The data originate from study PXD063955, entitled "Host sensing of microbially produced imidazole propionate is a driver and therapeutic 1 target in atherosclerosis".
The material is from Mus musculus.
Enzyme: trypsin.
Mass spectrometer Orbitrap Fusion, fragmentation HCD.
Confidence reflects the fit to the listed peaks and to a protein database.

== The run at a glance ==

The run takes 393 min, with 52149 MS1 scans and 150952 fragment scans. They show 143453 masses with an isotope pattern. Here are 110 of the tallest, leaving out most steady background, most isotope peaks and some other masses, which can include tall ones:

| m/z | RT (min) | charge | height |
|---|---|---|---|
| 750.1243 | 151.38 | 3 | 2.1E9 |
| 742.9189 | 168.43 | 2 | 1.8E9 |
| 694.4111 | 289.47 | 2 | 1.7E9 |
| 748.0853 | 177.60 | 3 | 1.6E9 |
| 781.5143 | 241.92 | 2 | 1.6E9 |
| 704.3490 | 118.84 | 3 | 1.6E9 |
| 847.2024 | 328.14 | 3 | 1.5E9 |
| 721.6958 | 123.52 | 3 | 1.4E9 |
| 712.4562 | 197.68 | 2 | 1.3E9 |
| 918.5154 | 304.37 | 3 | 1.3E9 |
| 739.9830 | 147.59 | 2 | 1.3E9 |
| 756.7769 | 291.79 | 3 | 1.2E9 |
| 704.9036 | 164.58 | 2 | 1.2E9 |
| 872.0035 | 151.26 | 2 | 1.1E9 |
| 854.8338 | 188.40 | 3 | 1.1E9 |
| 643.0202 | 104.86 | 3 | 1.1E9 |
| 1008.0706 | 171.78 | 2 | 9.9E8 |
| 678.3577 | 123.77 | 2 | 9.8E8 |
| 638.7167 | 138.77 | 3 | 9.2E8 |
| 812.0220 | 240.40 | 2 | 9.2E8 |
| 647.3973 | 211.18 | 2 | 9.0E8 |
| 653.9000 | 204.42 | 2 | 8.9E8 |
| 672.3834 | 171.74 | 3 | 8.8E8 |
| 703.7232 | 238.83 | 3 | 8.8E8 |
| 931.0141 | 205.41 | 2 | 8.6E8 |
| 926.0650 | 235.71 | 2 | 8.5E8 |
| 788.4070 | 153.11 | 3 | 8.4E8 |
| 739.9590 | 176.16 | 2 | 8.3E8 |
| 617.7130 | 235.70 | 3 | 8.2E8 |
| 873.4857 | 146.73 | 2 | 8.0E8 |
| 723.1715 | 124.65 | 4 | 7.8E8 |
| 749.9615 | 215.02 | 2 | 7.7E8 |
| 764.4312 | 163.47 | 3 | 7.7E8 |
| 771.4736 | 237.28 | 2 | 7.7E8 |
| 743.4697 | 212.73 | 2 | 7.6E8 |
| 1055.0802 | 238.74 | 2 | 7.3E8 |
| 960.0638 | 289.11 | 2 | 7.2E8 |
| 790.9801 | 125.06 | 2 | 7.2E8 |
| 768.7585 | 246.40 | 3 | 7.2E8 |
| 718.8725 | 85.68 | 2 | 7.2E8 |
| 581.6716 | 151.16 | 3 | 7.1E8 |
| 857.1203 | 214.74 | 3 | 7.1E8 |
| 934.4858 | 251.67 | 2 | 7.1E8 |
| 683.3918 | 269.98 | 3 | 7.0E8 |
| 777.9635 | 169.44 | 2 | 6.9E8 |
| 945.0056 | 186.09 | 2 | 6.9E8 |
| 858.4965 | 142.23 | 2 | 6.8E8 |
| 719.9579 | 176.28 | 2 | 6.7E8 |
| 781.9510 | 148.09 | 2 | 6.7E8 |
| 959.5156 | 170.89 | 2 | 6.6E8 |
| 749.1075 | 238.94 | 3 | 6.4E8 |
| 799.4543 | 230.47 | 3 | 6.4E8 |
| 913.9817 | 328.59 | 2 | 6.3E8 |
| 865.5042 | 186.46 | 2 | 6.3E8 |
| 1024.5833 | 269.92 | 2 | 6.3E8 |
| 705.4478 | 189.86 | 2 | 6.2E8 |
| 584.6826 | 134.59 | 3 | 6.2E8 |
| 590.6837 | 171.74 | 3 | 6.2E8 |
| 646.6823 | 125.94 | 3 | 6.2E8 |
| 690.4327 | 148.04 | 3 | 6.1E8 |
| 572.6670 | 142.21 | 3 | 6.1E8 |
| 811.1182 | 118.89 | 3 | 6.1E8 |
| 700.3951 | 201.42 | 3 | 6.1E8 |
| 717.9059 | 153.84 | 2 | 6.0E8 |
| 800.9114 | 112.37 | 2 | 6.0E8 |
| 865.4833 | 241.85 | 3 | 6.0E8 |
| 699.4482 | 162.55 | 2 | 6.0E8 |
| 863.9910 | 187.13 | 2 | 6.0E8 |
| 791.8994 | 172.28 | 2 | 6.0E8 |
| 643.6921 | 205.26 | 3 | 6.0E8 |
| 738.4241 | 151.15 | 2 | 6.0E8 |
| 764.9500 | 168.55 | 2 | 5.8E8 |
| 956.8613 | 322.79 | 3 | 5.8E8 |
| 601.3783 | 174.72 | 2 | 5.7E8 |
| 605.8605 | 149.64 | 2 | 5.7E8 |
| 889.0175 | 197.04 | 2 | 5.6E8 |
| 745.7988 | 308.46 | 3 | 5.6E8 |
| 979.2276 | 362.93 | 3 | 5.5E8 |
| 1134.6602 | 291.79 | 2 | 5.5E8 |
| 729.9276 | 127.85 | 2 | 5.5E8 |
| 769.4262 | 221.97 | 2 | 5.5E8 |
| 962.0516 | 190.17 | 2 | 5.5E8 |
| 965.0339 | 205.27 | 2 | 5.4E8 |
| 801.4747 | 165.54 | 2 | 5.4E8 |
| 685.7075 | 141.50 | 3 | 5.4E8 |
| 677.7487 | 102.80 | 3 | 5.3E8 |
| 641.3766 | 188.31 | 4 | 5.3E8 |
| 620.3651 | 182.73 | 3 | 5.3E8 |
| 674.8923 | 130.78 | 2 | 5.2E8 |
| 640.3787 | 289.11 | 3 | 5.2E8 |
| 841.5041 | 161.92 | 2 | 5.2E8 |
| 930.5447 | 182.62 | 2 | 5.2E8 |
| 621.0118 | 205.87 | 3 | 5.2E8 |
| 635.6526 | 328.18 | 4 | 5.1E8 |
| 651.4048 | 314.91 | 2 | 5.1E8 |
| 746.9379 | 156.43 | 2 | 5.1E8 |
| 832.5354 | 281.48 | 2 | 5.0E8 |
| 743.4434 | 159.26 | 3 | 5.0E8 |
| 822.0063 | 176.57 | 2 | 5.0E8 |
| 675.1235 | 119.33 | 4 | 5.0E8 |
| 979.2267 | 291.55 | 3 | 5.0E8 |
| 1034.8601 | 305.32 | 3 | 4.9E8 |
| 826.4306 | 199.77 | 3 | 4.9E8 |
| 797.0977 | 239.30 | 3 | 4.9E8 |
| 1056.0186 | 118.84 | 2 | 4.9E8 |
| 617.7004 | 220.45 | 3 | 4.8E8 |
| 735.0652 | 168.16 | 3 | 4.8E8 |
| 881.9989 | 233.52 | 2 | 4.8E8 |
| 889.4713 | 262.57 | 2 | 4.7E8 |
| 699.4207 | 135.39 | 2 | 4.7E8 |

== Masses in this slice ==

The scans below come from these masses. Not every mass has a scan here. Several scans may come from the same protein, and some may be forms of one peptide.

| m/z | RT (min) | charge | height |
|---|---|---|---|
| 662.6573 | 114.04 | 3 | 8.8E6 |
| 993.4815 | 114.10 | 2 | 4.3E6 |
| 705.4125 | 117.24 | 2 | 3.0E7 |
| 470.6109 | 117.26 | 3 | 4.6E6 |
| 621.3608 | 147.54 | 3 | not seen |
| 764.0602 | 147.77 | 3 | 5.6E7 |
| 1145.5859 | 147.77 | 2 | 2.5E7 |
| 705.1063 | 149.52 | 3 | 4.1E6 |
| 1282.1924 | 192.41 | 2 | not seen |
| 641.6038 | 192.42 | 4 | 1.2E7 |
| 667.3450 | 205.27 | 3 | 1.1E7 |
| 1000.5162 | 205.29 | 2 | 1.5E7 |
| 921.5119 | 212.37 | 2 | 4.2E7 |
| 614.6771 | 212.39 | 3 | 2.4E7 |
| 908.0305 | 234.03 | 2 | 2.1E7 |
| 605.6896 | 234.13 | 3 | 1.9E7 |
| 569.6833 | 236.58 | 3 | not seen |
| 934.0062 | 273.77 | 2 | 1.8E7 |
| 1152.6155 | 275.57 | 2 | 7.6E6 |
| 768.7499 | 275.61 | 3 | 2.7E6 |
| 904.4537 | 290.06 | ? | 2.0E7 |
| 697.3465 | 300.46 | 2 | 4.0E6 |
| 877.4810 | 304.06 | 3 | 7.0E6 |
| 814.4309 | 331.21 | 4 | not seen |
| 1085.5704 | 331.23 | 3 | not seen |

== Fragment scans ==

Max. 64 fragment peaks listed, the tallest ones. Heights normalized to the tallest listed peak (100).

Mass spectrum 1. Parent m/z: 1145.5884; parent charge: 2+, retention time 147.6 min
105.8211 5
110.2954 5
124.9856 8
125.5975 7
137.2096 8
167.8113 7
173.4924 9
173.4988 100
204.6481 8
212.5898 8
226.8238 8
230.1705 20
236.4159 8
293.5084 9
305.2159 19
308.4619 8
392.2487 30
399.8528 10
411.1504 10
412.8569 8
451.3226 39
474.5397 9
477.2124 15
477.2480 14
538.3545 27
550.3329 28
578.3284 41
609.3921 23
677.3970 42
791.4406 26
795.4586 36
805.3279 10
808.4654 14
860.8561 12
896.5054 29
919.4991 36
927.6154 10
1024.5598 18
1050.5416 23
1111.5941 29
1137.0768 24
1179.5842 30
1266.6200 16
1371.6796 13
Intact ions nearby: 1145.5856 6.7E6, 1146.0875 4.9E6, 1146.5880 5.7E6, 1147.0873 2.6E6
Proposed peptide: [TMTpro]-SWVNQMESQTGEASK[TMTpro] (high, 99%)
From: Ras GTPase-activating-like protein IQGAP1 (Iqgap1, Q9JKF1)
Matched peaks:
  677.3970 b_3
  578.3284 b_2
  451.3226 y_1
  795.4586 y_5
  919.4991 b_5
  1179.5842 b_7
  392.2487 b_1
  1111.5941 y_8
  896.5054 y_6
  550.3329 a_2
  538.3545 y_2
  791.4406 b_4
  1137.0768 p-17(2+)
  1050.5416 b_6
  609.3921 y_3
  305.2159 intact tag
  1024.5598 y_7
  1266.6200 b_8
  1371.6796 y_10

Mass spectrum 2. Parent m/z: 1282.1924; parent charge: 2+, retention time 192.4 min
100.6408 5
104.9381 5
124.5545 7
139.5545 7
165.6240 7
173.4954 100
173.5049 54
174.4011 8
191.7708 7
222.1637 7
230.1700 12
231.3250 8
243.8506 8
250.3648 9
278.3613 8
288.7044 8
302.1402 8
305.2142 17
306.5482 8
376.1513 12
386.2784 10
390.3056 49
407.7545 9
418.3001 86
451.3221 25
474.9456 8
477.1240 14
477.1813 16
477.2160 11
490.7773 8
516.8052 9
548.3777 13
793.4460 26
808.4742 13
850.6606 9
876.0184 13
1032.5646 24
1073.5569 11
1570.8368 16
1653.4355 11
Proposed peptide: [TMTpro]-LPYDVTPEQALSHEEVK[TMTpro] (fairly high, 90%)
From: Ras GTPase-activating-like protein IQGAP1 (Iqgap1, Q9JKF1)
Matched peaks:
  418.3001 b_1
  390.3056 a_1
  793.4460 b_4
  451.3221 y_1
  1032.5646 y_6
  305.2142 intact tag
  1570.8368 y_11
  808.4742 y_4
  376.1513 int PYD
  1073.5569 y_16(2+)

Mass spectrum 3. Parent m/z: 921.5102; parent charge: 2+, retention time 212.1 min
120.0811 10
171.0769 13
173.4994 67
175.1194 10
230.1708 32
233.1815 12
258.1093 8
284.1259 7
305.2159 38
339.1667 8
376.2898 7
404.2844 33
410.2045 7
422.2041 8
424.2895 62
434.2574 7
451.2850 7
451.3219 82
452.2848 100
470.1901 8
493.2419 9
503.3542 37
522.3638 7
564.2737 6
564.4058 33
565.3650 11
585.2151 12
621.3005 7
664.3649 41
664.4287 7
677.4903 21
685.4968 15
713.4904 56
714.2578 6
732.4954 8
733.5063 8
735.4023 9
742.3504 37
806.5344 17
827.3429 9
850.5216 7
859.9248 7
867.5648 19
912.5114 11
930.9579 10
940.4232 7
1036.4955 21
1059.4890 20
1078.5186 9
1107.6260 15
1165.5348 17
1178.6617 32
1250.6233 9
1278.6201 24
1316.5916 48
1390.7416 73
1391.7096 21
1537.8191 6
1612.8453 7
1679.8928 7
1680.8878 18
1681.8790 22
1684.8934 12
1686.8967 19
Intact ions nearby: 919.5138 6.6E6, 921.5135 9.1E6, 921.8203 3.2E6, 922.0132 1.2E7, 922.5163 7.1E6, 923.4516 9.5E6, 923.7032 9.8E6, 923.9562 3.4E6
Proposed peptide: [TMTpro]-FPDAGEDELLK[TMTpro] (high, 99%)
From: Ras GTPase-activating-like protein IQGAP1 (Iqgap1, Q9JKF1)
Matched peaks:
  452.2848 b_1
  451.3219 y_1
  1390.7416 y_10
  424.2895 a_1
  664.3649 b_3
  305.2159 intact tag
  564.4058 y_2
  1178.6617 y_8
  1278.6201 b_9
  1391.7096 b_10
  677.4903 y_3
  1036.4955 b_7
  1165.5348 b_8
  806.5344 y_4
  1107.6260 y_7
  585.2151 int PDAGED
  912.5114 p-18(2+)
  120.0811 F immonium
  1250.6233 a_9
  735.4023 b_4
  470.1901 int PDAGE
  258.1093 int AGE
  284.1259 int PDA

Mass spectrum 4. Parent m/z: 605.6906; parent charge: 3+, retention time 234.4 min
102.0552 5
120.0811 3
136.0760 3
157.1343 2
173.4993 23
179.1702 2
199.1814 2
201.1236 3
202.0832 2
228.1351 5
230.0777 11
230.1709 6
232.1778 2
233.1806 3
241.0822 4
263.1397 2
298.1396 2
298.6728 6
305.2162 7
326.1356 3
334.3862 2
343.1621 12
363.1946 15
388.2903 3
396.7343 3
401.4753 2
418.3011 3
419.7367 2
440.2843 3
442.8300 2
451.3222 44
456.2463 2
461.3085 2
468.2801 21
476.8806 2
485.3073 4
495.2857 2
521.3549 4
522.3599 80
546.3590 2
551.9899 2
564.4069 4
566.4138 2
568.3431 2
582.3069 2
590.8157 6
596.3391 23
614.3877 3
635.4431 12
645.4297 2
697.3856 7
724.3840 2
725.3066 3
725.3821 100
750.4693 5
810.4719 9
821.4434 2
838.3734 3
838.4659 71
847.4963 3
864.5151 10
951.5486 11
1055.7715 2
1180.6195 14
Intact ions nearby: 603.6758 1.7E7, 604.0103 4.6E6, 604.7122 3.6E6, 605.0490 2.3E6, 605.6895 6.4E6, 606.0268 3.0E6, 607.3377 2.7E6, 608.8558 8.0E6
Proposed peptide: [TMTpro]-YQELINDIAK[TMTpro] (high, 99%)
From: Ras GTPase-activating-like protein IQGAP1 (Iqgap1, Q9JKF1)
Matched peaks:
  725.3821 b_3
  522.3599 y_2
  838.4659 b_4
  451.3222 y_1
  596.3391 b_2
  468.2801 b_1
  1180.6195 b_7
  343.1621 int IND
  635.4431 y_3
  951.5486 b_5
  230.0777 int ND
  864.5151 y_5
  810.4719 a_4
  697.3856 a_3
  305.2162 intact tag
  102.0552 E immonium
  750.4693 y_4
  228.1351 int IN
  440.2843 a_1
  847.4963 y_5-17
  136.0760 Y immonium
  821.4434 b_4-17
  202.0832 int ND-28
  456.2463 int LIND
  568.3431 a_2

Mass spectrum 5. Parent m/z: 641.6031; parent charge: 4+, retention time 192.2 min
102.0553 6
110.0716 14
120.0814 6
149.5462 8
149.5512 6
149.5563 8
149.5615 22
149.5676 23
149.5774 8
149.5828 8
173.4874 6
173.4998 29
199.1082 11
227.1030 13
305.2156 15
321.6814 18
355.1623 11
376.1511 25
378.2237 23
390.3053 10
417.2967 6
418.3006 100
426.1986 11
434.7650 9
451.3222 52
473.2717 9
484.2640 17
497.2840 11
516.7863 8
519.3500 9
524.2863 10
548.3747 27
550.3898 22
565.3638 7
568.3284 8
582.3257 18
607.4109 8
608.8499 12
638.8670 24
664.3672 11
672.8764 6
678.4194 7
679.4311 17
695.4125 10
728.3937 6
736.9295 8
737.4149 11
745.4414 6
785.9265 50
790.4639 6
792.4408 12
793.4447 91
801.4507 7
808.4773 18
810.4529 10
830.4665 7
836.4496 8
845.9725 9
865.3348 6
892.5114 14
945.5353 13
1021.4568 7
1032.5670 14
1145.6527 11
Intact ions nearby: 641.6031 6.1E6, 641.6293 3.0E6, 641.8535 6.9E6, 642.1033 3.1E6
Same neutral mass as scan 2, in a different charge state and at about the same time. The peaks in common include scan 2's b_1, b_4, y_1, y_4 and y_6.
Proposed peptide: [TMTpro]-LPYDVTPEQALSHEEVK[TMTpro] (high, 99%)
From: Ras GTPase-activating-like protein IQGAP1 (Iqgap1, Q9JKF1)
Matched peaks:
  418.3006 b_1
  793.4447 b_4
  451.3222 y_1
  785.9265 y_11(2+)
  376.1511 int PYD
  550.3898 y_2
  808.4773 y_4
  679.4311 y_3
  305.2156 intact tag
  110.0716 H immonium
  892.5114 b_5
  1032.5670 y_6
  945.5353 y_5
  227.1030 int PE
  608.8499 y_8(2+)
  1145.6527 y_7
  426.1986 int PEQA
  355.1623 int PEQ
  664.3672 y_9-17(2+)
  199.1082 int TP
  390.3053 a_1
  524.2863 y_11(3+)
  473.2717 y_5(2+)
  516.7863 y_6(2+)
  836.4496 y_12(2+)
  678.4194 b_3
  672.8764 y_9(2+)
  790.4639 y_4-18
  728.3937 y_10-18(2+)
  102.0553 E immonium

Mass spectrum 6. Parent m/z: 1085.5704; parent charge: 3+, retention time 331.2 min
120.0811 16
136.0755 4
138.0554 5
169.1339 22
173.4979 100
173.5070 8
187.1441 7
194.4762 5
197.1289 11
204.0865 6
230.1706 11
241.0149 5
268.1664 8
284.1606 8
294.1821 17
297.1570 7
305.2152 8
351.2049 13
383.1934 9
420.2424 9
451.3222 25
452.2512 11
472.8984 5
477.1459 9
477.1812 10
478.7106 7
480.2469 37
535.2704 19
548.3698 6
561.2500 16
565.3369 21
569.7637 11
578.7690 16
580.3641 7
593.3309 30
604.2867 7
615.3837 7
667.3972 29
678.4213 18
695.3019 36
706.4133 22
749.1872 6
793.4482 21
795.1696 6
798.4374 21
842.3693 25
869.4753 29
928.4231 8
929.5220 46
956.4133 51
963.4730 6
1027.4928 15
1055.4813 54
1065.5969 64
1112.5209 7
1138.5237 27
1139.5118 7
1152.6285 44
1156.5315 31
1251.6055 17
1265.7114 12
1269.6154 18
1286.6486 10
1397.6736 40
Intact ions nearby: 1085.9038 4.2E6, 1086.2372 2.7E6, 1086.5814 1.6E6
Proposed peptide: [TMTpro]-DDC[Carbamidomethyl]FNVTLQPPVGELLSPVAMSEK[TMTpro] (high, 99%)
From: AP-3 complex subunit beta-1 (Ap3b1, Q9Z1T1)
Matched peaks:
  1065.5969 y_7
  1055.4813 b_6
  956.4133 b_5
  929.5220 y_15(2+)
  1152.6285 y_8
  1397.6736 b_9
  480.2469 int PPVGE
  695.3019 b_3
  1156.5315 b_7
  593.3309 int PPVGEL
  869.4753 y_5
  667.3972 y_3
  1138.5237 b_7-18
  842.3693 b_4
  451.3222 y_1
  169.1339 int PV-28
  798.4374 y_4
  535.2704 b_2
  1269.6154 b_8
  1251.6055 b_8-18
  294.1821 int PPV
  120.0811 F immonium
  1027.4928 a_6
  351.2049 int PPVG
  1265.7114 y_9
  197.1289 int PV
  420.2424 b_1
  383.1934 int PVGE
  268.1664 int PVA
  305.2152 intact tag
  928.4231 a_5
  284.1606 int SPV
  1139.5118 b_7-17
  580.3641 y_2

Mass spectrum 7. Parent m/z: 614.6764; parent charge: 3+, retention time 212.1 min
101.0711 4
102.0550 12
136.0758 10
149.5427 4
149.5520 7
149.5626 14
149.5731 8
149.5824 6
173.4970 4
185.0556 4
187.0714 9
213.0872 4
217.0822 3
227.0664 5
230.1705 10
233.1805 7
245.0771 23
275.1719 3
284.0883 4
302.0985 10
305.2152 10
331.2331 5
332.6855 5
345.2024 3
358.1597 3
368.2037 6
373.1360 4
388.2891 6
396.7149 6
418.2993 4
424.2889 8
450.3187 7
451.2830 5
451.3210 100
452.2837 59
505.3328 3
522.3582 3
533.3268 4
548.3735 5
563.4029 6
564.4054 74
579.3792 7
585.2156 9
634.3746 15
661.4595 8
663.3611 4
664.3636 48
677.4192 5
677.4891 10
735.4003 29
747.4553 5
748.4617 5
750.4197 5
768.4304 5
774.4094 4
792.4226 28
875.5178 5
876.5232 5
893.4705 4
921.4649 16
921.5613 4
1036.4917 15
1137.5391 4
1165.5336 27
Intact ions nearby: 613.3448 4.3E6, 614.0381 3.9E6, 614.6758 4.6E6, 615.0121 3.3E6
The same neutral mass as scan 3, in a different charge state and at about the same time. Recurring here: scan 3's b_1, b_3, b_4, b_7, b_8, y_1, y_2 and y_3.
Proposed peptide: [TMTpro]-FPDAGEDELLK[TMTpro] (high, 99%)
From: Ras GTPase-activating-like protein IQGAP1 (Iqgap1, Q9JKF1)
Matched peaks:
  451.3210 y_1
  564.4054 y_2
  452.2837 b_1
  664.3636 b_3
  735.4003 b_4
  792.4226 b_5
  1165.5336 b_8
  245.0771 int ED
  921.4649 b_6
  1036.4917 b_7
  102.0550 E immonium
  305.2152 intact tag
  302.0985 int GED
  677.4891 y_3
  187.0714 int DA
  585.2156 int PDAGED
  424.2889 a_1
  227.0664 int ED-18
  373.1360 int DAGE
  284.0883 int GED-18
  774.4094 b_5-18
  893.4705 a_6
  1137.5391 a_8
  213.0872 int PD
  921.5613 y_5
  217.0822 int ED-28
  358.1597 int DEL

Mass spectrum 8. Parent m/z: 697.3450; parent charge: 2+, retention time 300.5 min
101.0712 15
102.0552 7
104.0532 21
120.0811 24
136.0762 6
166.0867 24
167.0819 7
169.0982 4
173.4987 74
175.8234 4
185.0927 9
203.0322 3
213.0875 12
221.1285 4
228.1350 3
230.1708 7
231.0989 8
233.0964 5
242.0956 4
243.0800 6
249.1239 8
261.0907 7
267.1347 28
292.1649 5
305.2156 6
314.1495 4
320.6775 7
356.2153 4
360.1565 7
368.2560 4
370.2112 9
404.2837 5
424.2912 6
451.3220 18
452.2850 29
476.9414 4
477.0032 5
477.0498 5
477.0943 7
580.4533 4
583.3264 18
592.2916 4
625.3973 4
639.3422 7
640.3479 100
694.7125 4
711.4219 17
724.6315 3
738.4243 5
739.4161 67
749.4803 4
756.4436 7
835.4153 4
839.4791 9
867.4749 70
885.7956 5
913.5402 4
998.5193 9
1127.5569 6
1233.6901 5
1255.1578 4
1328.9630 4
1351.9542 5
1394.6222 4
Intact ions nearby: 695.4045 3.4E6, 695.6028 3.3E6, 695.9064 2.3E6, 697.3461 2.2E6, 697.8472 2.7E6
Proposed peptide: [TMTpro]-FMGVQMETF (high, 99%)
From: Ras GTPase-activating-like protein IQGAP1 (Iqgap1, Q9JKF1)
Matched peaks:
  640.3479 b_3
  867.4749 b_5
  739.4161 b_4
  452.2850 b_1
  267.1347 y_2
  166.0867 y_1
  120.0811 F immonium
  104.0532 M immonium
  583.3264 b_2
  711.4219 a_4
  101.0712 Q immonium
  213.0875 int ET-18
  998.5193 b_6
  839.4791 a_5
  231.0989 int ET
  249.1239 y_2-18
  102.0552 E immonium
  261.0907 int ME
  1127.5569 b_7
  243.0800 int ME-18
  305.2156 intact tag
  424.2912 a_1
  233.0964 int ME-28
  228.1350 int VQ

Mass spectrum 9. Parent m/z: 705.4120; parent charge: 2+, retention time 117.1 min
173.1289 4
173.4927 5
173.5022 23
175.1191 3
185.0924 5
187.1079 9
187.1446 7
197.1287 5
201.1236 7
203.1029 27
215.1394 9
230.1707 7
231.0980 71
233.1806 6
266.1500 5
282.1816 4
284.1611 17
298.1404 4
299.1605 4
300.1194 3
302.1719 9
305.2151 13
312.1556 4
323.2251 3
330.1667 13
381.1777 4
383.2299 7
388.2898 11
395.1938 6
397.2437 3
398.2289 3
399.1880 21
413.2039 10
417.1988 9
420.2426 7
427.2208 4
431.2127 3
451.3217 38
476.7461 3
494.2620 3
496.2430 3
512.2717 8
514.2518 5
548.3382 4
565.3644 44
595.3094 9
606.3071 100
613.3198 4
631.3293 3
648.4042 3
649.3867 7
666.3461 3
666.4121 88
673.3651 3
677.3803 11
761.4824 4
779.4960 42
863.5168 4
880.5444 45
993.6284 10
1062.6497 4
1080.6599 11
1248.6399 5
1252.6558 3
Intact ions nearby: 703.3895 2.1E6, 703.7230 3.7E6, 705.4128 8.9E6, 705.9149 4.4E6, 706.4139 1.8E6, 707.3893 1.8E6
Proposed peptide: TEVSLTLTNK[TMTpro] (high, 99%)
From: Ras GTPase-activating-like protein IQGAP1 (Iqgap1, Q9JKF1)
Matched peaks:
  666.4121 y_3
  231.0980 b_2
  880.5444 y_5
  565.3644 y_2
  779.4960 y_4
  451.3217 y_1
  203.1029 a_2
  399.1880 b_4-18
  305.2151 intact tag
  330.1667 b_3
  1080.6599 y_7
  993.6284 y_6
  215.1394 int LT
  187.1079 int VS
  417.1988 b_4
  302.1719 a_3
  512.2717 b_5-18
  201.1236 int SL
  187.1446 int LT-28
  649.3867 y_3-17
  197.1287 int LT-18
  613.3198 b_6-18
  863.5168 y_5-17
  173.1289 int SL-28
  1062.6497 y_7-18
  761.4824 y_4-18
  548.3382 y_2-17
  312.1556 b_3-18
  648.4042 y_3-18
  631.3293 b_6

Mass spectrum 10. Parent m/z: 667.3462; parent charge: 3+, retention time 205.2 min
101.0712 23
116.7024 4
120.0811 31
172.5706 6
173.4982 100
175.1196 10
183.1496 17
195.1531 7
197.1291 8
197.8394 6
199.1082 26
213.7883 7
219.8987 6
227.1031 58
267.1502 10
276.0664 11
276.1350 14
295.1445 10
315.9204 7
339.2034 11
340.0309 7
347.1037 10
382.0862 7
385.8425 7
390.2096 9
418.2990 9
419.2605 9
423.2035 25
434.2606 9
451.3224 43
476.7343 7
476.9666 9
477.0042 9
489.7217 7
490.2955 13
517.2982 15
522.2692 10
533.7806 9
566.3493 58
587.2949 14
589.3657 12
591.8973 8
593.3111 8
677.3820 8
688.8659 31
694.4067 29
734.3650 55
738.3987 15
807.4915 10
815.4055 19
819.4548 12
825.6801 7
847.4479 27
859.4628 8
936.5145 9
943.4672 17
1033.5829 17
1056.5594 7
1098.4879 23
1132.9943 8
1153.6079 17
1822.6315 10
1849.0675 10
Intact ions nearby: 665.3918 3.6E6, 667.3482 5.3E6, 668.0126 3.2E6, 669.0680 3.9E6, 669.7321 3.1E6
Proposed peptide: FFQVAC[Carbamidomethyl]DVPELQDK[TMTpro] (high, 99%)
From: Ras GTPase-activating-like protein IQGAP1 (Iqgap1, Q9JKF1)
Matched peaks:
  566.3493 y_2
  451.3224 y_1
  120.0811 F immonium
  694.4067 y_3
  423.2035 b_3
  101.0712 Q immonium
  1033.5829 y_6
  517.2982 y_6(2+)
  347.1037 int AC[Carbamidomethyl]D
  267.1502 a_2
  522.2692 b_4
  807.4915 y_4
  295.1445 b_2
  677.3820 y_3-17
  593.3111 b_5

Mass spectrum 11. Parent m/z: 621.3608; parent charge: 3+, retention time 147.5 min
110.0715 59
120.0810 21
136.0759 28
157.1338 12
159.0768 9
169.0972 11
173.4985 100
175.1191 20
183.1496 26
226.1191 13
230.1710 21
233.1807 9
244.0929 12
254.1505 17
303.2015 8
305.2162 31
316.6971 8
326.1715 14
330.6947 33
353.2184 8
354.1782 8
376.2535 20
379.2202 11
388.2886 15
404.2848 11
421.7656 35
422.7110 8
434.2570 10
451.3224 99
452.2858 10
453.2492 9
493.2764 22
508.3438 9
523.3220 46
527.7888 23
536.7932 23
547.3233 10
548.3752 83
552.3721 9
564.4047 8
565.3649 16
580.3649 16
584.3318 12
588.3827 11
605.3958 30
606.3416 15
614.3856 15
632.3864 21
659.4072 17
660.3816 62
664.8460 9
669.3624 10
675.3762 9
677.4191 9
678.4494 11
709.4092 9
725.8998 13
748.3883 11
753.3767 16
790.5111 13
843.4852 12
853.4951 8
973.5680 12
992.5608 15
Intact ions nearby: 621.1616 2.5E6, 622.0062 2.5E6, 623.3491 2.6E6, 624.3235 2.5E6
Proposed peptide: [TMTpro]-AFHPIDSLEPK[TMTpro] (high, 99%)
From: AP-3 complex subunit beta-1 (Ap3b1, Q9Z1T1)
Matched peaks:
  451.3224 y_1
  548.3752 y_2
  660.3816 b_3
  110.0715 H immonium
  523.3220 b_2
  330.6947 b_3(2+)
  305.2162 intact tag
  527.7888 b_7-18(2+)
  536.7932 b_7(2+)
  493.2764 b_6(2+)
  120.0810 F immonium
  632.3864 a_3
  376.2535 b_1
  659.4072 y_3-18
  992.5608 y_6
  326.1715 int PID
  584.3318 b_8-18(2+)
  379.2202 b_4(2+)
  677.4191 y_3

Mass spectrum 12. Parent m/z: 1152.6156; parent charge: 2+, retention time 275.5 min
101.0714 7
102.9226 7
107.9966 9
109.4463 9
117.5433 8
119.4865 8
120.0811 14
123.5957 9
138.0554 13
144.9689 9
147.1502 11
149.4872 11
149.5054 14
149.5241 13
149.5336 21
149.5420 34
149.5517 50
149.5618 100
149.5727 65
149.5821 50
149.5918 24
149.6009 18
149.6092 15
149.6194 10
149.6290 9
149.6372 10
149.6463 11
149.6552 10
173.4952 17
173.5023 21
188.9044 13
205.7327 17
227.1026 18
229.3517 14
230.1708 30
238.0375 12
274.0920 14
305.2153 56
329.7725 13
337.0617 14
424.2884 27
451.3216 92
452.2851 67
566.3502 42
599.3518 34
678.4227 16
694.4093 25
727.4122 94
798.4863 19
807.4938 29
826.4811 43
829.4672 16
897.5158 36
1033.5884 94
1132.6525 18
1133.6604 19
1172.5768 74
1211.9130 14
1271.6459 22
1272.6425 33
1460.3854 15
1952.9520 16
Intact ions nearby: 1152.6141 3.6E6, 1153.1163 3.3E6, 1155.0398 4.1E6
Compared with scan 10, this peptide measures about 304.20 Da heavier. Recurring here: that scan's y_1, y_2, y_3, y_4 and y_6. Moved by the same mass: that scan's b_2 to 599.3518, b_3 to 727.4122, b_4 to 826.4811, b_5 to 897.5158.
Proposed peptide: [TMTpro]-FFQVAC[Carbamidomethyl]DVPELQDK[TMTpro] (high, 99%)
From: Ras GTPase-activating-like protein IQGAP1 (Iqgap1, Q9JKF1)
Matched peaks:
  1033.5884 y_6
  727.4122 b_3
  451.3216 y_1
  1172.5768 b_7
  452.2851 b_1
  305.2153 intact tag
  826.4811 b_4
  566.3502 y_2
  897.5158 b_5
  599.3518 b_2
  1272.6425 b_8+i
  807.4938 y_4
  424.2884 a_1
  694.4093 y_3
  1271.6459 b_8
  798.4863 a_4
  1133.6604 y_7+i
  227.1026 int PE
  1132.6525 y_7
  120.0811 F immonium
  101.0714 Q immonium

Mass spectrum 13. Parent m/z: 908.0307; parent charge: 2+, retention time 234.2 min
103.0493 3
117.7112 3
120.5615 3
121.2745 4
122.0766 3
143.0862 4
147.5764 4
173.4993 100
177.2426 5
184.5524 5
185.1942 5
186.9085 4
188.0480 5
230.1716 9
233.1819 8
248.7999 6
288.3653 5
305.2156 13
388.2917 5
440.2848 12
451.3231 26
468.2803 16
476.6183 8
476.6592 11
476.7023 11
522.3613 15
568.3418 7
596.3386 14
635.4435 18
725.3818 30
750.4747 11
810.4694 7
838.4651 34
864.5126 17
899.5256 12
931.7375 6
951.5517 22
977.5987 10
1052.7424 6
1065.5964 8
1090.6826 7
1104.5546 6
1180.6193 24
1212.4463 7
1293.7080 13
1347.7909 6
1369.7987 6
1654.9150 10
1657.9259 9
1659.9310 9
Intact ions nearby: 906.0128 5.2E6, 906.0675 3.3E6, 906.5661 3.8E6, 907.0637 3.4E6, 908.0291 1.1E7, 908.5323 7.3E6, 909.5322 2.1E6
The same neutral mass as scan 4, in a different charge state and at about the same time. Shared peaks include that scan's b_4, b_5, b_7, y_1, y_2, y_3, y_4 and y_5.
Proposed peptide: [TMTpro]-YQELINDIAK[TMTpro] (high, 99%)
From: Ras GTPase-activating-like protein IQGAP1 (Iqgap1, Q9JKF1)
Matched peaks:
  838.4651 b_4
  725.3818 b_3
  451.3231 y_1
  1180.6193 b_7
  951.5517 b_5
  635.4435 y_3
  864.5126 y_5
  468.2803 b_1
  522.3613 y_2
  596.3386 b_2
  1293.7080 b_8
  305.2156 intact tag
  440.2848 a_1
  899.5256 p-17(2+)
  750.4747 y_4
  977.5987 y_6
  1065.5964 b_6
  810.4694 a_4
  1090.6826 y_7
  568.3418 a_2
  1347.7909 y_9

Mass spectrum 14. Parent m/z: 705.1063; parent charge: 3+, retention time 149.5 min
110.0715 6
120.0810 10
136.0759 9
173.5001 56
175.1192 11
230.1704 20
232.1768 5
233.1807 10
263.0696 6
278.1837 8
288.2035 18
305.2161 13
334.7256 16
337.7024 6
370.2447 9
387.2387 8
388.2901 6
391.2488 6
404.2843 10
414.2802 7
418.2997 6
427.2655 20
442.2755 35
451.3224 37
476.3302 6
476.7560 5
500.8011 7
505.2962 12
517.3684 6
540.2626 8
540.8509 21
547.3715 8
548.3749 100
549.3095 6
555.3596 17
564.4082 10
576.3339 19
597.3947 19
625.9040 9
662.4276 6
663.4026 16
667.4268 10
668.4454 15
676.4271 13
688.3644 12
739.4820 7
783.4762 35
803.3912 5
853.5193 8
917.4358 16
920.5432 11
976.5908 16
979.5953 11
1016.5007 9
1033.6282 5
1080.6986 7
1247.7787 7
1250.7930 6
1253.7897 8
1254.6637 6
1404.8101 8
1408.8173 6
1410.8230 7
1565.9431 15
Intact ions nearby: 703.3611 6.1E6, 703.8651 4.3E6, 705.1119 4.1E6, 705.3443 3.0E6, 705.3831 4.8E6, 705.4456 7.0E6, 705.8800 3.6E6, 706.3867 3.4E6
Proposed peptide: [TMTpro]-K[TMTpro]LTELGTVDPK[TMTpro] (high, 99%)
From: Ras GTPase-activating-like protein IQGAP1 (Iqgap1, Q9JKF1)
Matched peaks:
  548.3749 y_2
  451.3224 y_1
  783.4762 b_9(2+)
  540.8509 b_4(2+)
  597.3947 b_5(2+)
  663.4026 y_3
  1565.9431 b_9
  305.2161 intact tag
  676.4271 b_7(2+)
  920.5432 y_6
  667.4268 b_7-18(2+)
  625.9040 b_6(2+)
  1080.6986 b_4
  1250.7930 b_6
  476.3302 b_3(2+)
  1033.6282 y_7

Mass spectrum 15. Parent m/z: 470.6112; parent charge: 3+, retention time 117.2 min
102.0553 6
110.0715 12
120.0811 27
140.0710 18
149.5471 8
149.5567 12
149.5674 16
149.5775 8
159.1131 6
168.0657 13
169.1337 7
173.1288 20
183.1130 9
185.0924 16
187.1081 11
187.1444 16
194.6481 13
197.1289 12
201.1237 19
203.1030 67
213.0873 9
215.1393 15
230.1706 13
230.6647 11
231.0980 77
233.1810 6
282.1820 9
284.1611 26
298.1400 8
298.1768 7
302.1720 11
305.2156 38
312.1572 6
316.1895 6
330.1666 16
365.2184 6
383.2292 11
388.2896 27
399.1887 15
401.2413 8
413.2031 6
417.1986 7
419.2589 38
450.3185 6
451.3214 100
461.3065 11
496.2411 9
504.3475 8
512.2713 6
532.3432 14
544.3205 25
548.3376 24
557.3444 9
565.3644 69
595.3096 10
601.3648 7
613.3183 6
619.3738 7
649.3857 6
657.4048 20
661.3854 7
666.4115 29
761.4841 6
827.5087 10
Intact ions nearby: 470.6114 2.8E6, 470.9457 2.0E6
Same neutral mass as scan 9, in a different charge state and at about the same time. The peaks in common include scan 9's b_2, b_3, b_4, y_1, y_2 and y_3.
Proposed peptide: TEVSLTLTNK[TMTpro] (high, 99%)
From: Ras GTPase-activating-like protein IQGAP1 (Iqgap1, Q9JKF1)
Matched peaks:
  451.3214 y_1
  231.0980 b_2
  565.3644 y_2
  203.1030 a_2
  305.2156 intact tag
  666.4115 y_3
  548.3376 y_2-17
  173.1288 int SL-28
  201.1237 int SL
  187.1444 int LT-28
  330.1666 b_3
  215.1393 int LT
  399.1887 b_4-18
  197.1289 int LT-18
  187.1081 int VS
  302.1720 a_3
  183.1130 int SL-18
  213.0873 b_2-18
  401.2413 int VSLT
  417.1986 b_4
  298.1768 int TLT-18
  312.1572 b_3-18
  512.2713 b_5-18
  159.1131 int VS-28
  613.3183 b_6-18
  316.1895 int TLT
  102.0553 E immonium
  649.3857 y_3-17
  761.4841 y_4-18

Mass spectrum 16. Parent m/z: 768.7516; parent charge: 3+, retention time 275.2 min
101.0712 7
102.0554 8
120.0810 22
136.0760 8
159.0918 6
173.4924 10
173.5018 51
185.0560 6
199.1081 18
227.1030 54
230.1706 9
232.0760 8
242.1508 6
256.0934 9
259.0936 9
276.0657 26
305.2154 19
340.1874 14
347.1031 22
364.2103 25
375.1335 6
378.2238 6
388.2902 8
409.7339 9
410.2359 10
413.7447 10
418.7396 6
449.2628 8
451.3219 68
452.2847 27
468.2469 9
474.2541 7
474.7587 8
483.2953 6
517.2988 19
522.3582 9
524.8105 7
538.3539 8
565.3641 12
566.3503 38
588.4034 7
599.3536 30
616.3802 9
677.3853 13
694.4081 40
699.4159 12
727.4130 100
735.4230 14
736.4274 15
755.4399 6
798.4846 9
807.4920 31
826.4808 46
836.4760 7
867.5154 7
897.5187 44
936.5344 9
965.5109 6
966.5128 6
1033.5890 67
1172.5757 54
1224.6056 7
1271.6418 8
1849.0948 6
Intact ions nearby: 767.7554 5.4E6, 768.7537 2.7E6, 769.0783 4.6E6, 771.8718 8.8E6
Same neutral mass as scan 12, at another charge and at about the same time. Recurring here: that scan's b_5, b_7, b_8, y_1, y_2, y_3, y_4 and y_6.
Proposed peptide: [TMTpro]-FFQVAC[Carbamidomethyl]DVPELQDK[TMTpro] (fairly high, 90%)
From: Ras GTPase-activating-like protein IQGAP1 (Iqgap1, Q9JKF1)
Matched peaks:
  727.4130 b_3
  451.3219 y_1
  1033.5890 y_6
  1172.5757 b_7
  227.1030 int PE
  826.4808 b_4
  897.5187 b_5
  694.4081 y_3
  566.3503 y_2
  807.4920 y_4
  599.3536 b_2
  452.2847 b_1
  276.0657 int C[Carbamidomethyl]D
  347.1031 int AC[Carbamidomethyl]D
  120.0810 F immonium
  305.2154 intact tag
  517.2988 y_6(2+)
  199.1081 int PE-28
  340.1874 int PEL
  677.3853 y_3-17
  699.4159 a_3
  798.4846 a_4
  936.5344 y_5
  468.2469 int PELQ
  232.0760 int AC[Carbamidomethyl]
  102.0554 E immonium
  1271.6418 b_8
  101.0712 Q immonium
  375.1335 int C[Carbamidomethyl]DV
  242.1508 int LQ

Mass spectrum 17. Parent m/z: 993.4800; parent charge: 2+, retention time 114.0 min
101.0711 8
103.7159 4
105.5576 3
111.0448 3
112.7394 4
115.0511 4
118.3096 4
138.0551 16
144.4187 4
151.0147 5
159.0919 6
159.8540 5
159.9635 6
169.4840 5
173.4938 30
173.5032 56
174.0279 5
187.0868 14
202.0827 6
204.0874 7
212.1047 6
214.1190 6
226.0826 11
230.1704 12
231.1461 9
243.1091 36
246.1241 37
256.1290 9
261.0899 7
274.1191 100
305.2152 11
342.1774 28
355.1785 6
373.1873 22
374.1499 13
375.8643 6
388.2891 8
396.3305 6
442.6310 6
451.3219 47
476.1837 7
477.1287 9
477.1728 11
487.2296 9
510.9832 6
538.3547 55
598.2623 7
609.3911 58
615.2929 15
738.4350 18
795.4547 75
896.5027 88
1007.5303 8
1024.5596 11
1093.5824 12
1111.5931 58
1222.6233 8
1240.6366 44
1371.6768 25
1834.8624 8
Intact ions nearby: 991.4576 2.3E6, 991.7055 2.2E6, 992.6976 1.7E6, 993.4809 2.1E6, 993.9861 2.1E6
Relative to scan 1, the neutral mass is about 304.22 Da lighter. The peaks in common include scan 1's y_1, y_2, y_3, y_5, y_6, y_7, y_8 and y_10. Moved by the same mass: scan 1's b_2 to 274.1191, b_3 to 373.1873, b_4 to 487.2296, b_5 to 615.2929.
Proposed peptide: SWVNQMESQTGEASK[TMTpro] (high, 99%)
From: Ras GTPase-activating-like protein IQGAP1 (Iqgap1, Q9JKF1)
Matched peaks:
  274.1191 b_2
  896.5027 y_6
  795.4547 y_5
  609.3911 y_3
  1111.5931 y_8
  538.3547 y_2
  451.3219 y_1
  1240.6366 y_9
  246.1241 a_2
  243.1091 int NQ
  342.1774 int VNQ
  1371.6768 y_10
  373.1873 b_3
  738.4350 y_4
  615.2929 b_5
  374.1499 int NQM
  1093.5824 y_8-18
  1024.5596 y_7
  305.2152 intact tag
  487.2296 b_4
  1007.5303 y_7-17
  1222.6233 y_9-18
  101.0711 Q immonium
  476.1837 int QMES
  598.2623 b_5-17
  261.0899 int ME
  355.1785 b_3-18
  214.1190 int VN
  159.0919 W immonium

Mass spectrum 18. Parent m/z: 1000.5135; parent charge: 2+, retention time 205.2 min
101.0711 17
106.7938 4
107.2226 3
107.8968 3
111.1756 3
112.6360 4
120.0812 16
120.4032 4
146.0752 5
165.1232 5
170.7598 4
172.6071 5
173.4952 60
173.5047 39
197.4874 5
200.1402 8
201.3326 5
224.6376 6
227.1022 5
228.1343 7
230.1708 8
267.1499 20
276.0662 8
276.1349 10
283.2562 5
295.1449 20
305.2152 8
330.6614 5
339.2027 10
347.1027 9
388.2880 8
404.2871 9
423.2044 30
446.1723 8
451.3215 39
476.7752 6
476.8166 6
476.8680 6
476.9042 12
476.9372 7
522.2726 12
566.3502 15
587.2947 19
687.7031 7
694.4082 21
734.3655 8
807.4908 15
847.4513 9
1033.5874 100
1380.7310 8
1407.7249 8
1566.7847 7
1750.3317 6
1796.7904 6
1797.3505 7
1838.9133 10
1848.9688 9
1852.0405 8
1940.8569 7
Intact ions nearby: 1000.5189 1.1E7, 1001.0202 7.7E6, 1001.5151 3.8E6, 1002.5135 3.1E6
The same neutral mass as scan 10, at another charge and at about the same time. Shared peaks include that scan's b_2, b_3, b_4, y_1, y_2, y_3, y_4 and y_6.
Proposed peptide: FFQVAC[Carbamidomethyl]DVPELQDK[TMTpro] (high, 99%)
From: Ras GTPase-activating-like protein IQGAP1 (Iqgap1, Q9JKF1)
Matched peaks:
  1033.5874 y_6
  451.3215 y_1
  423.2044 b_3
  694.4082 y_3
  267.1499 a_2
  295.1449 b_2
  101.0711 Q immonium
  120.0812 F immonium
  566.3502 y_2
  807.4908 y_4
  522.2726 b_4
  276.1349 int FQ
  347.1027 int AC[Carbamidomethyl]D
  276.0662 int C[Carbamidomethyl]D
  446.1723 int VAC[Carbamidomethyl]D
  305.2152 intact tag
  200.1402 int QV-28
  1407.7249 y_9
  228.1343 int QV
  227.1022 int PE

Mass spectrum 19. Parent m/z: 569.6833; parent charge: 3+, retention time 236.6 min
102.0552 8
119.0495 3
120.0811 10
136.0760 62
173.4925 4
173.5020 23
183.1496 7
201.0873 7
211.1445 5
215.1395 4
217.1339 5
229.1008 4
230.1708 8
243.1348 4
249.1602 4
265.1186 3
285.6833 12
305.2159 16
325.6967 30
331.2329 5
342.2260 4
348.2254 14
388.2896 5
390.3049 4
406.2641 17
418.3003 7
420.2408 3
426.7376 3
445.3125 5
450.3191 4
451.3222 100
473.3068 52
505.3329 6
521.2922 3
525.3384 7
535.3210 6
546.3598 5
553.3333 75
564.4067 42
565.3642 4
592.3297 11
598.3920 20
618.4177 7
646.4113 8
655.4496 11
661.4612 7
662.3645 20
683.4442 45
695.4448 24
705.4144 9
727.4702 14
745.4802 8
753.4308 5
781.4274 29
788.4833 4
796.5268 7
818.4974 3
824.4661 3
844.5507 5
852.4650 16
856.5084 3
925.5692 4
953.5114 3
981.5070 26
Proposed peptide: [TMTpro]-PAPLLESPFK[TMTpro] (high, 99%)
From: AP-3 complex subunit beta-1 (Ap3b1, Q9Z1T1)
Matched peaks:
  451.3222 y_1
  473.3068 b_2
  683.4442 b_4
  695.4448 y_3
  598.3920 y_2
  305.2159 intact tag
  348.2254 y_3(2+)
  655.4496 a_4
  120.0811 F immonium
  102.0552 E immonium
  796.5268 b_5
  445.3125 a_2
  925.5692 b_6

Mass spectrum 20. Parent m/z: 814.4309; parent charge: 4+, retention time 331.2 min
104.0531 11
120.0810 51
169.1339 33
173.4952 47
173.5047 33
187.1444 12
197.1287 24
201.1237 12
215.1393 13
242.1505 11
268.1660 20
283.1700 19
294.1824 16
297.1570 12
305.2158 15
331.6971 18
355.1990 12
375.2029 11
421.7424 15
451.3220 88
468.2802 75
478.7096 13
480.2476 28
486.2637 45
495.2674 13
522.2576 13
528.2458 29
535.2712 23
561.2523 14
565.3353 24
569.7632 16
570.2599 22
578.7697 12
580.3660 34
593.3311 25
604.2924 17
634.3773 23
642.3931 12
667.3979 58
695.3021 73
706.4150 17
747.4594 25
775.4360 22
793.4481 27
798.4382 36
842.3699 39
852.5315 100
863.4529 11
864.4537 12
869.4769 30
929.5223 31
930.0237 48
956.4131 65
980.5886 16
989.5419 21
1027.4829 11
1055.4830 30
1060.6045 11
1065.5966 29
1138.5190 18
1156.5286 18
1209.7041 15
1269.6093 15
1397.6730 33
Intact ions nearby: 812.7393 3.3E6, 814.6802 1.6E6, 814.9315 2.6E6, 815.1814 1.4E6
Same neutral mass as scan 6, at another charge and at about the same time. The peaks in common include scan 6's b_9, y_1, y_2, y_3, y_4, y_5, y_7 and y_15(2+).
Proposed peptide: [TMTpro]-DDC[Carbamidomethyl]FNVTLQPPVGELLSPVAMSEK[TMTpro] (high, 99%)
From: AP-3 complex subunit beta-1 (Ap3b1, Q9Z1T1)
Matched peaks:
  451.3220 y_1
  695.3021 b_3
  956.4131 b_5
  667.3979 y_3
  120.0810 F immonium
  930.0237 y_15(2+)+i
  842.3699 b_4
  798.4382 y_4
  580.3660 y_2
  1397.6730 b_9
  929.5223 y_15(2+)
  1055.4830 b_6
  869.4769 y_5
  1065.5966 y_7
  480.2476 int PPVGE
  593.3311 int PPVGEL
  535.2712 b_2
  268.1660 int PVA
  1138.5190 b_7-18
  1156.5286 b_7
  294.1824 int PPV
  305.2158 intact tag
  1269.6093 b_8
  355.1990 int SPVA
  1027.4829 a_6
  104.0531 M immonium

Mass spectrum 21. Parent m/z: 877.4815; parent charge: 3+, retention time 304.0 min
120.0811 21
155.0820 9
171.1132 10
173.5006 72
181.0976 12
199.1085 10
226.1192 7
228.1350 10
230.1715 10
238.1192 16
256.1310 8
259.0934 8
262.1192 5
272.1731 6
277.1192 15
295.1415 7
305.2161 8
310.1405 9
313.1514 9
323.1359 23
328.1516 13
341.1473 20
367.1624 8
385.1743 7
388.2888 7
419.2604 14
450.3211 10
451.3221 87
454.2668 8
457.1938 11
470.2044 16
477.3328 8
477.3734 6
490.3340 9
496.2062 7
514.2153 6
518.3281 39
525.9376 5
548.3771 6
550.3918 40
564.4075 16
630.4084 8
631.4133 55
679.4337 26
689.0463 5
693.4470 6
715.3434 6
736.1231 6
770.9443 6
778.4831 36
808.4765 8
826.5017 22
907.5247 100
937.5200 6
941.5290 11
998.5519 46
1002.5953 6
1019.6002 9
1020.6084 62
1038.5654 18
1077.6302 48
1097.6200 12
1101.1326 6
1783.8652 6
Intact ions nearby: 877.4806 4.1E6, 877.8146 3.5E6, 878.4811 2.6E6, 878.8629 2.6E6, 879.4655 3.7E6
Proposed peptide: [TMTpro]-NVIFEIGPTEEVGDFEVK[TMTpro] (high, 99%)
From: Ras GTPase-activating-like protein IQGAP1 (Iqgap1, Q9JKF1)
Matched peaks:
  907.5247 b_5
  451.3221 y_1
  1020.6084 b_6
  631.4133 b_3
  1077.6302 b_7
  998.5519 y_6
  550.3918 y_2
  518.3281 b_2
  778.4831 b_4
  679.4337 y_3
  826.5017 y_4
  120.0811 F immonium
  238.1192 int GPT-18
  277.1192 int FE
  419.2604 b_1
  328.1516 int PTE
  181.0976 int PT-18
  1097.6200 y_7
  941.5290 y_5
  457.1938 int PTEE
  171.1132 int IG
  199.1085 int PT
  310.1405 int PTE-18
  155.0820 int GP
  490.3340 a_2
  305.2161 intact tag
  259.0934 int EE
  256.1310 int GPT
  385.1743 int GPTE
  1002.5953 b_6-18

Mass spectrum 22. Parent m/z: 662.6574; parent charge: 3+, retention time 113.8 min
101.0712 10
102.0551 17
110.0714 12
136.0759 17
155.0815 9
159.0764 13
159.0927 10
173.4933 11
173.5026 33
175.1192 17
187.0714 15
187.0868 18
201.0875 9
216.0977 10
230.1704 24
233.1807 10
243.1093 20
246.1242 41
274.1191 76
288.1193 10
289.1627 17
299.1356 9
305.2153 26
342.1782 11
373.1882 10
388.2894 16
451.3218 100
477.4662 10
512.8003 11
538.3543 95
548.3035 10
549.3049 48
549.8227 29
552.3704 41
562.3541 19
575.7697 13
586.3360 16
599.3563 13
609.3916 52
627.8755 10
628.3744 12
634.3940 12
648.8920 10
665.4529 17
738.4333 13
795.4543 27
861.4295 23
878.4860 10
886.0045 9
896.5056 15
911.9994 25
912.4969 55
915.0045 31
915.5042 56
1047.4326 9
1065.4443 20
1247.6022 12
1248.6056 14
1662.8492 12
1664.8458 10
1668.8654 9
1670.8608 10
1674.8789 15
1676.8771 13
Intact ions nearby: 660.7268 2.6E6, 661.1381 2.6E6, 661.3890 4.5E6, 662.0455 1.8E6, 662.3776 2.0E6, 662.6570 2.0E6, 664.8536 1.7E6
The same neutral mass as scan 17, at another charge and at about the same time. Recurring here: scan 17's b_2, b_3, y_1, y_2, y_3, y_4, y_5 and y_6.
Proposed peptide: SWVNQMESQTGEASK[TMTpro] (high, 99%)
From: Ras GTPase-activating-like protein IQGAP1 (Iqgap1, Q9JKF1)
Matched peaks:
  451.3218 y_1
  538.3543 y_2
  274.1191 b_2
  609.3916 y_3
  246.1242 a_2
  795.4543 y_5
  305.2153 intact tag
  102.0551 E immonium
  896.5056 y_6
  738.4333 y_4
  342.1782 int VNQ
  101.0712 Q immonium
  288.1193 int TGE
  159.0927 W immonium
  373.1882 b_3
  878.4860 y_6-18

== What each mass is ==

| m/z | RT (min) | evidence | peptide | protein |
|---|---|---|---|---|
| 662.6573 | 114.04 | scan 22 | SWVNQMESQTGEASK[TMTpro] | Iqgap1 |
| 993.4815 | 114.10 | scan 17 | SWVNQMESQTGEASK[TMTpro] | Iqgap1 |
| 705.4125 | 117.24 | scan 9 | TEVSLTLTNK[TMTpro] | Iqgap1 |
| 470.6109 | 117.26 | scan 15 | TEVSLTLTNK[TMTpro] | Iqgap1 |
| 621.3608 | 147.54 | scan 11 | [TMTpro]-AFHPIDSLEPK[TMTpro] | Ap3b1 |
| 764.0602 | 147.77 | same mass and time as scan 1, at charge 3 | [TMTpro]-SWVNQMESQTGEASK[TMTpro] | Iqgap1 |
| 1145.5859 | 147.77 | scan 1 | [TMTpro]-SWVNQMESQTGEASK[TMTpro] | Iqgap1 |
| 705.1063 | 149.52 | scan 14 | [TMTpro]-K[TMTpro]LTELGTVDPK[TMTpro] | Iqgap1 |
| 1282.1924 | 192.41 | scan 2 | [TMTpro]-LPYDVTPEQALSHEEVK[TMTpro] | Iqgap1 |
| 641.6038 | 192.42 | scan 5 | [TMTpro]-LPYDVTPEQALSHEEVK[TMTpro] | Iqgap1 |
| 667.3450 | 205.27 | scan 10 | FFQVAC[Carbamidomethyl]DVPELQDK[TMTpro] | Iqgap1 |
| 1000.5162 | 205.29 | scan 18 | FFQVAC[Carbamidomethyl]DVPELQDK[TMTpro] | Iqgap1 |
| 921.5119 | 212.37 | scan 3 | [TMTpro]-FPDAGEDELLK[TMTpro] | Iqgap1 |
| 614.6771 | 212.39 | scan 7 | [TMTpro]-FPDAGEDELLK[TMTpro] | Iqgap1 |
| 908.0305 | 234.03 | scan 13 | [TMTpro]-YQELINDIAK[TMTpro] | Iqgap1 |
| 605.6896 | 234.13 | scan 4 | [TMTpro]-YQELINDIAK[TMTpro] | Iqgap1 |
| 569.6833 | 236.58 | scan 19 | [TMTpro]-PAPLLESPFK[TMTpro] | Ap3b1 |
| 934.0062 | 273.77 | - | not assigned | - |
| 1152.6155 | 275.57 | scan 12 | [TMTpro]-FFQVAC[Carbamidomethyl]DVPELQDK[TMTpro] | Iqgap1 |
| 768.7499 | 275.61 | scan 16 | [TMTpro]-FFQVAC[Carbamidomethyl]DVPELQDK[TMTpro] | Iqgap1 |
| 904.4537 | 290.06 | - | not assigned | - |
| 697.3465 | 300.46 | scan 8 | [TMTpro]-FMGVQMETF | Iqgap1 |
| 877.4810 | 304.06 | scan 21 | [TMTpro]-NVIFEIGPTEEVGDFEVK[TMTpro] | Iqgap1 |
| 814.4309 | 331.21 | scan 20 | [TMTpro]-DDC[Carbamidomethyl]FNVTLQPPVGELLSPVAMSEK[TMTpro] | Ap3b1 |
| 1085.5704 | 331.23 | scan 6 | [TMTpro]-DDC[Carbamidomethyl]FNVTLQPPVGELLSPVAMSEK[TMTpro] | Ap3b1 |

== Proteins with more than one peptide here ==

- Scans 1, 2, 3, 4, 5, 7, 8, 9, 10, 12, 13, 14, 15, 16, 17, 18, 21 and 22: 9 peptides of Ras GTPase-activating-like protein IQGAP1 (Iqgap1, Q9JKF1). These scans cover residues 1097-1128, 1175-1185, 1265-1278, 1359-1368, 1465-1475, 1478-1487, 1587-1604 and 1607-1615 of its 1657 residues.
- Scans 6, 11, 19 and 20: 3 peptides of AP-3 complex subunit beta-1 (Ap3b1, Q9Z1T1). These scans cover residues 604-613, 943-953 and 979-1002 of its 1105 residues.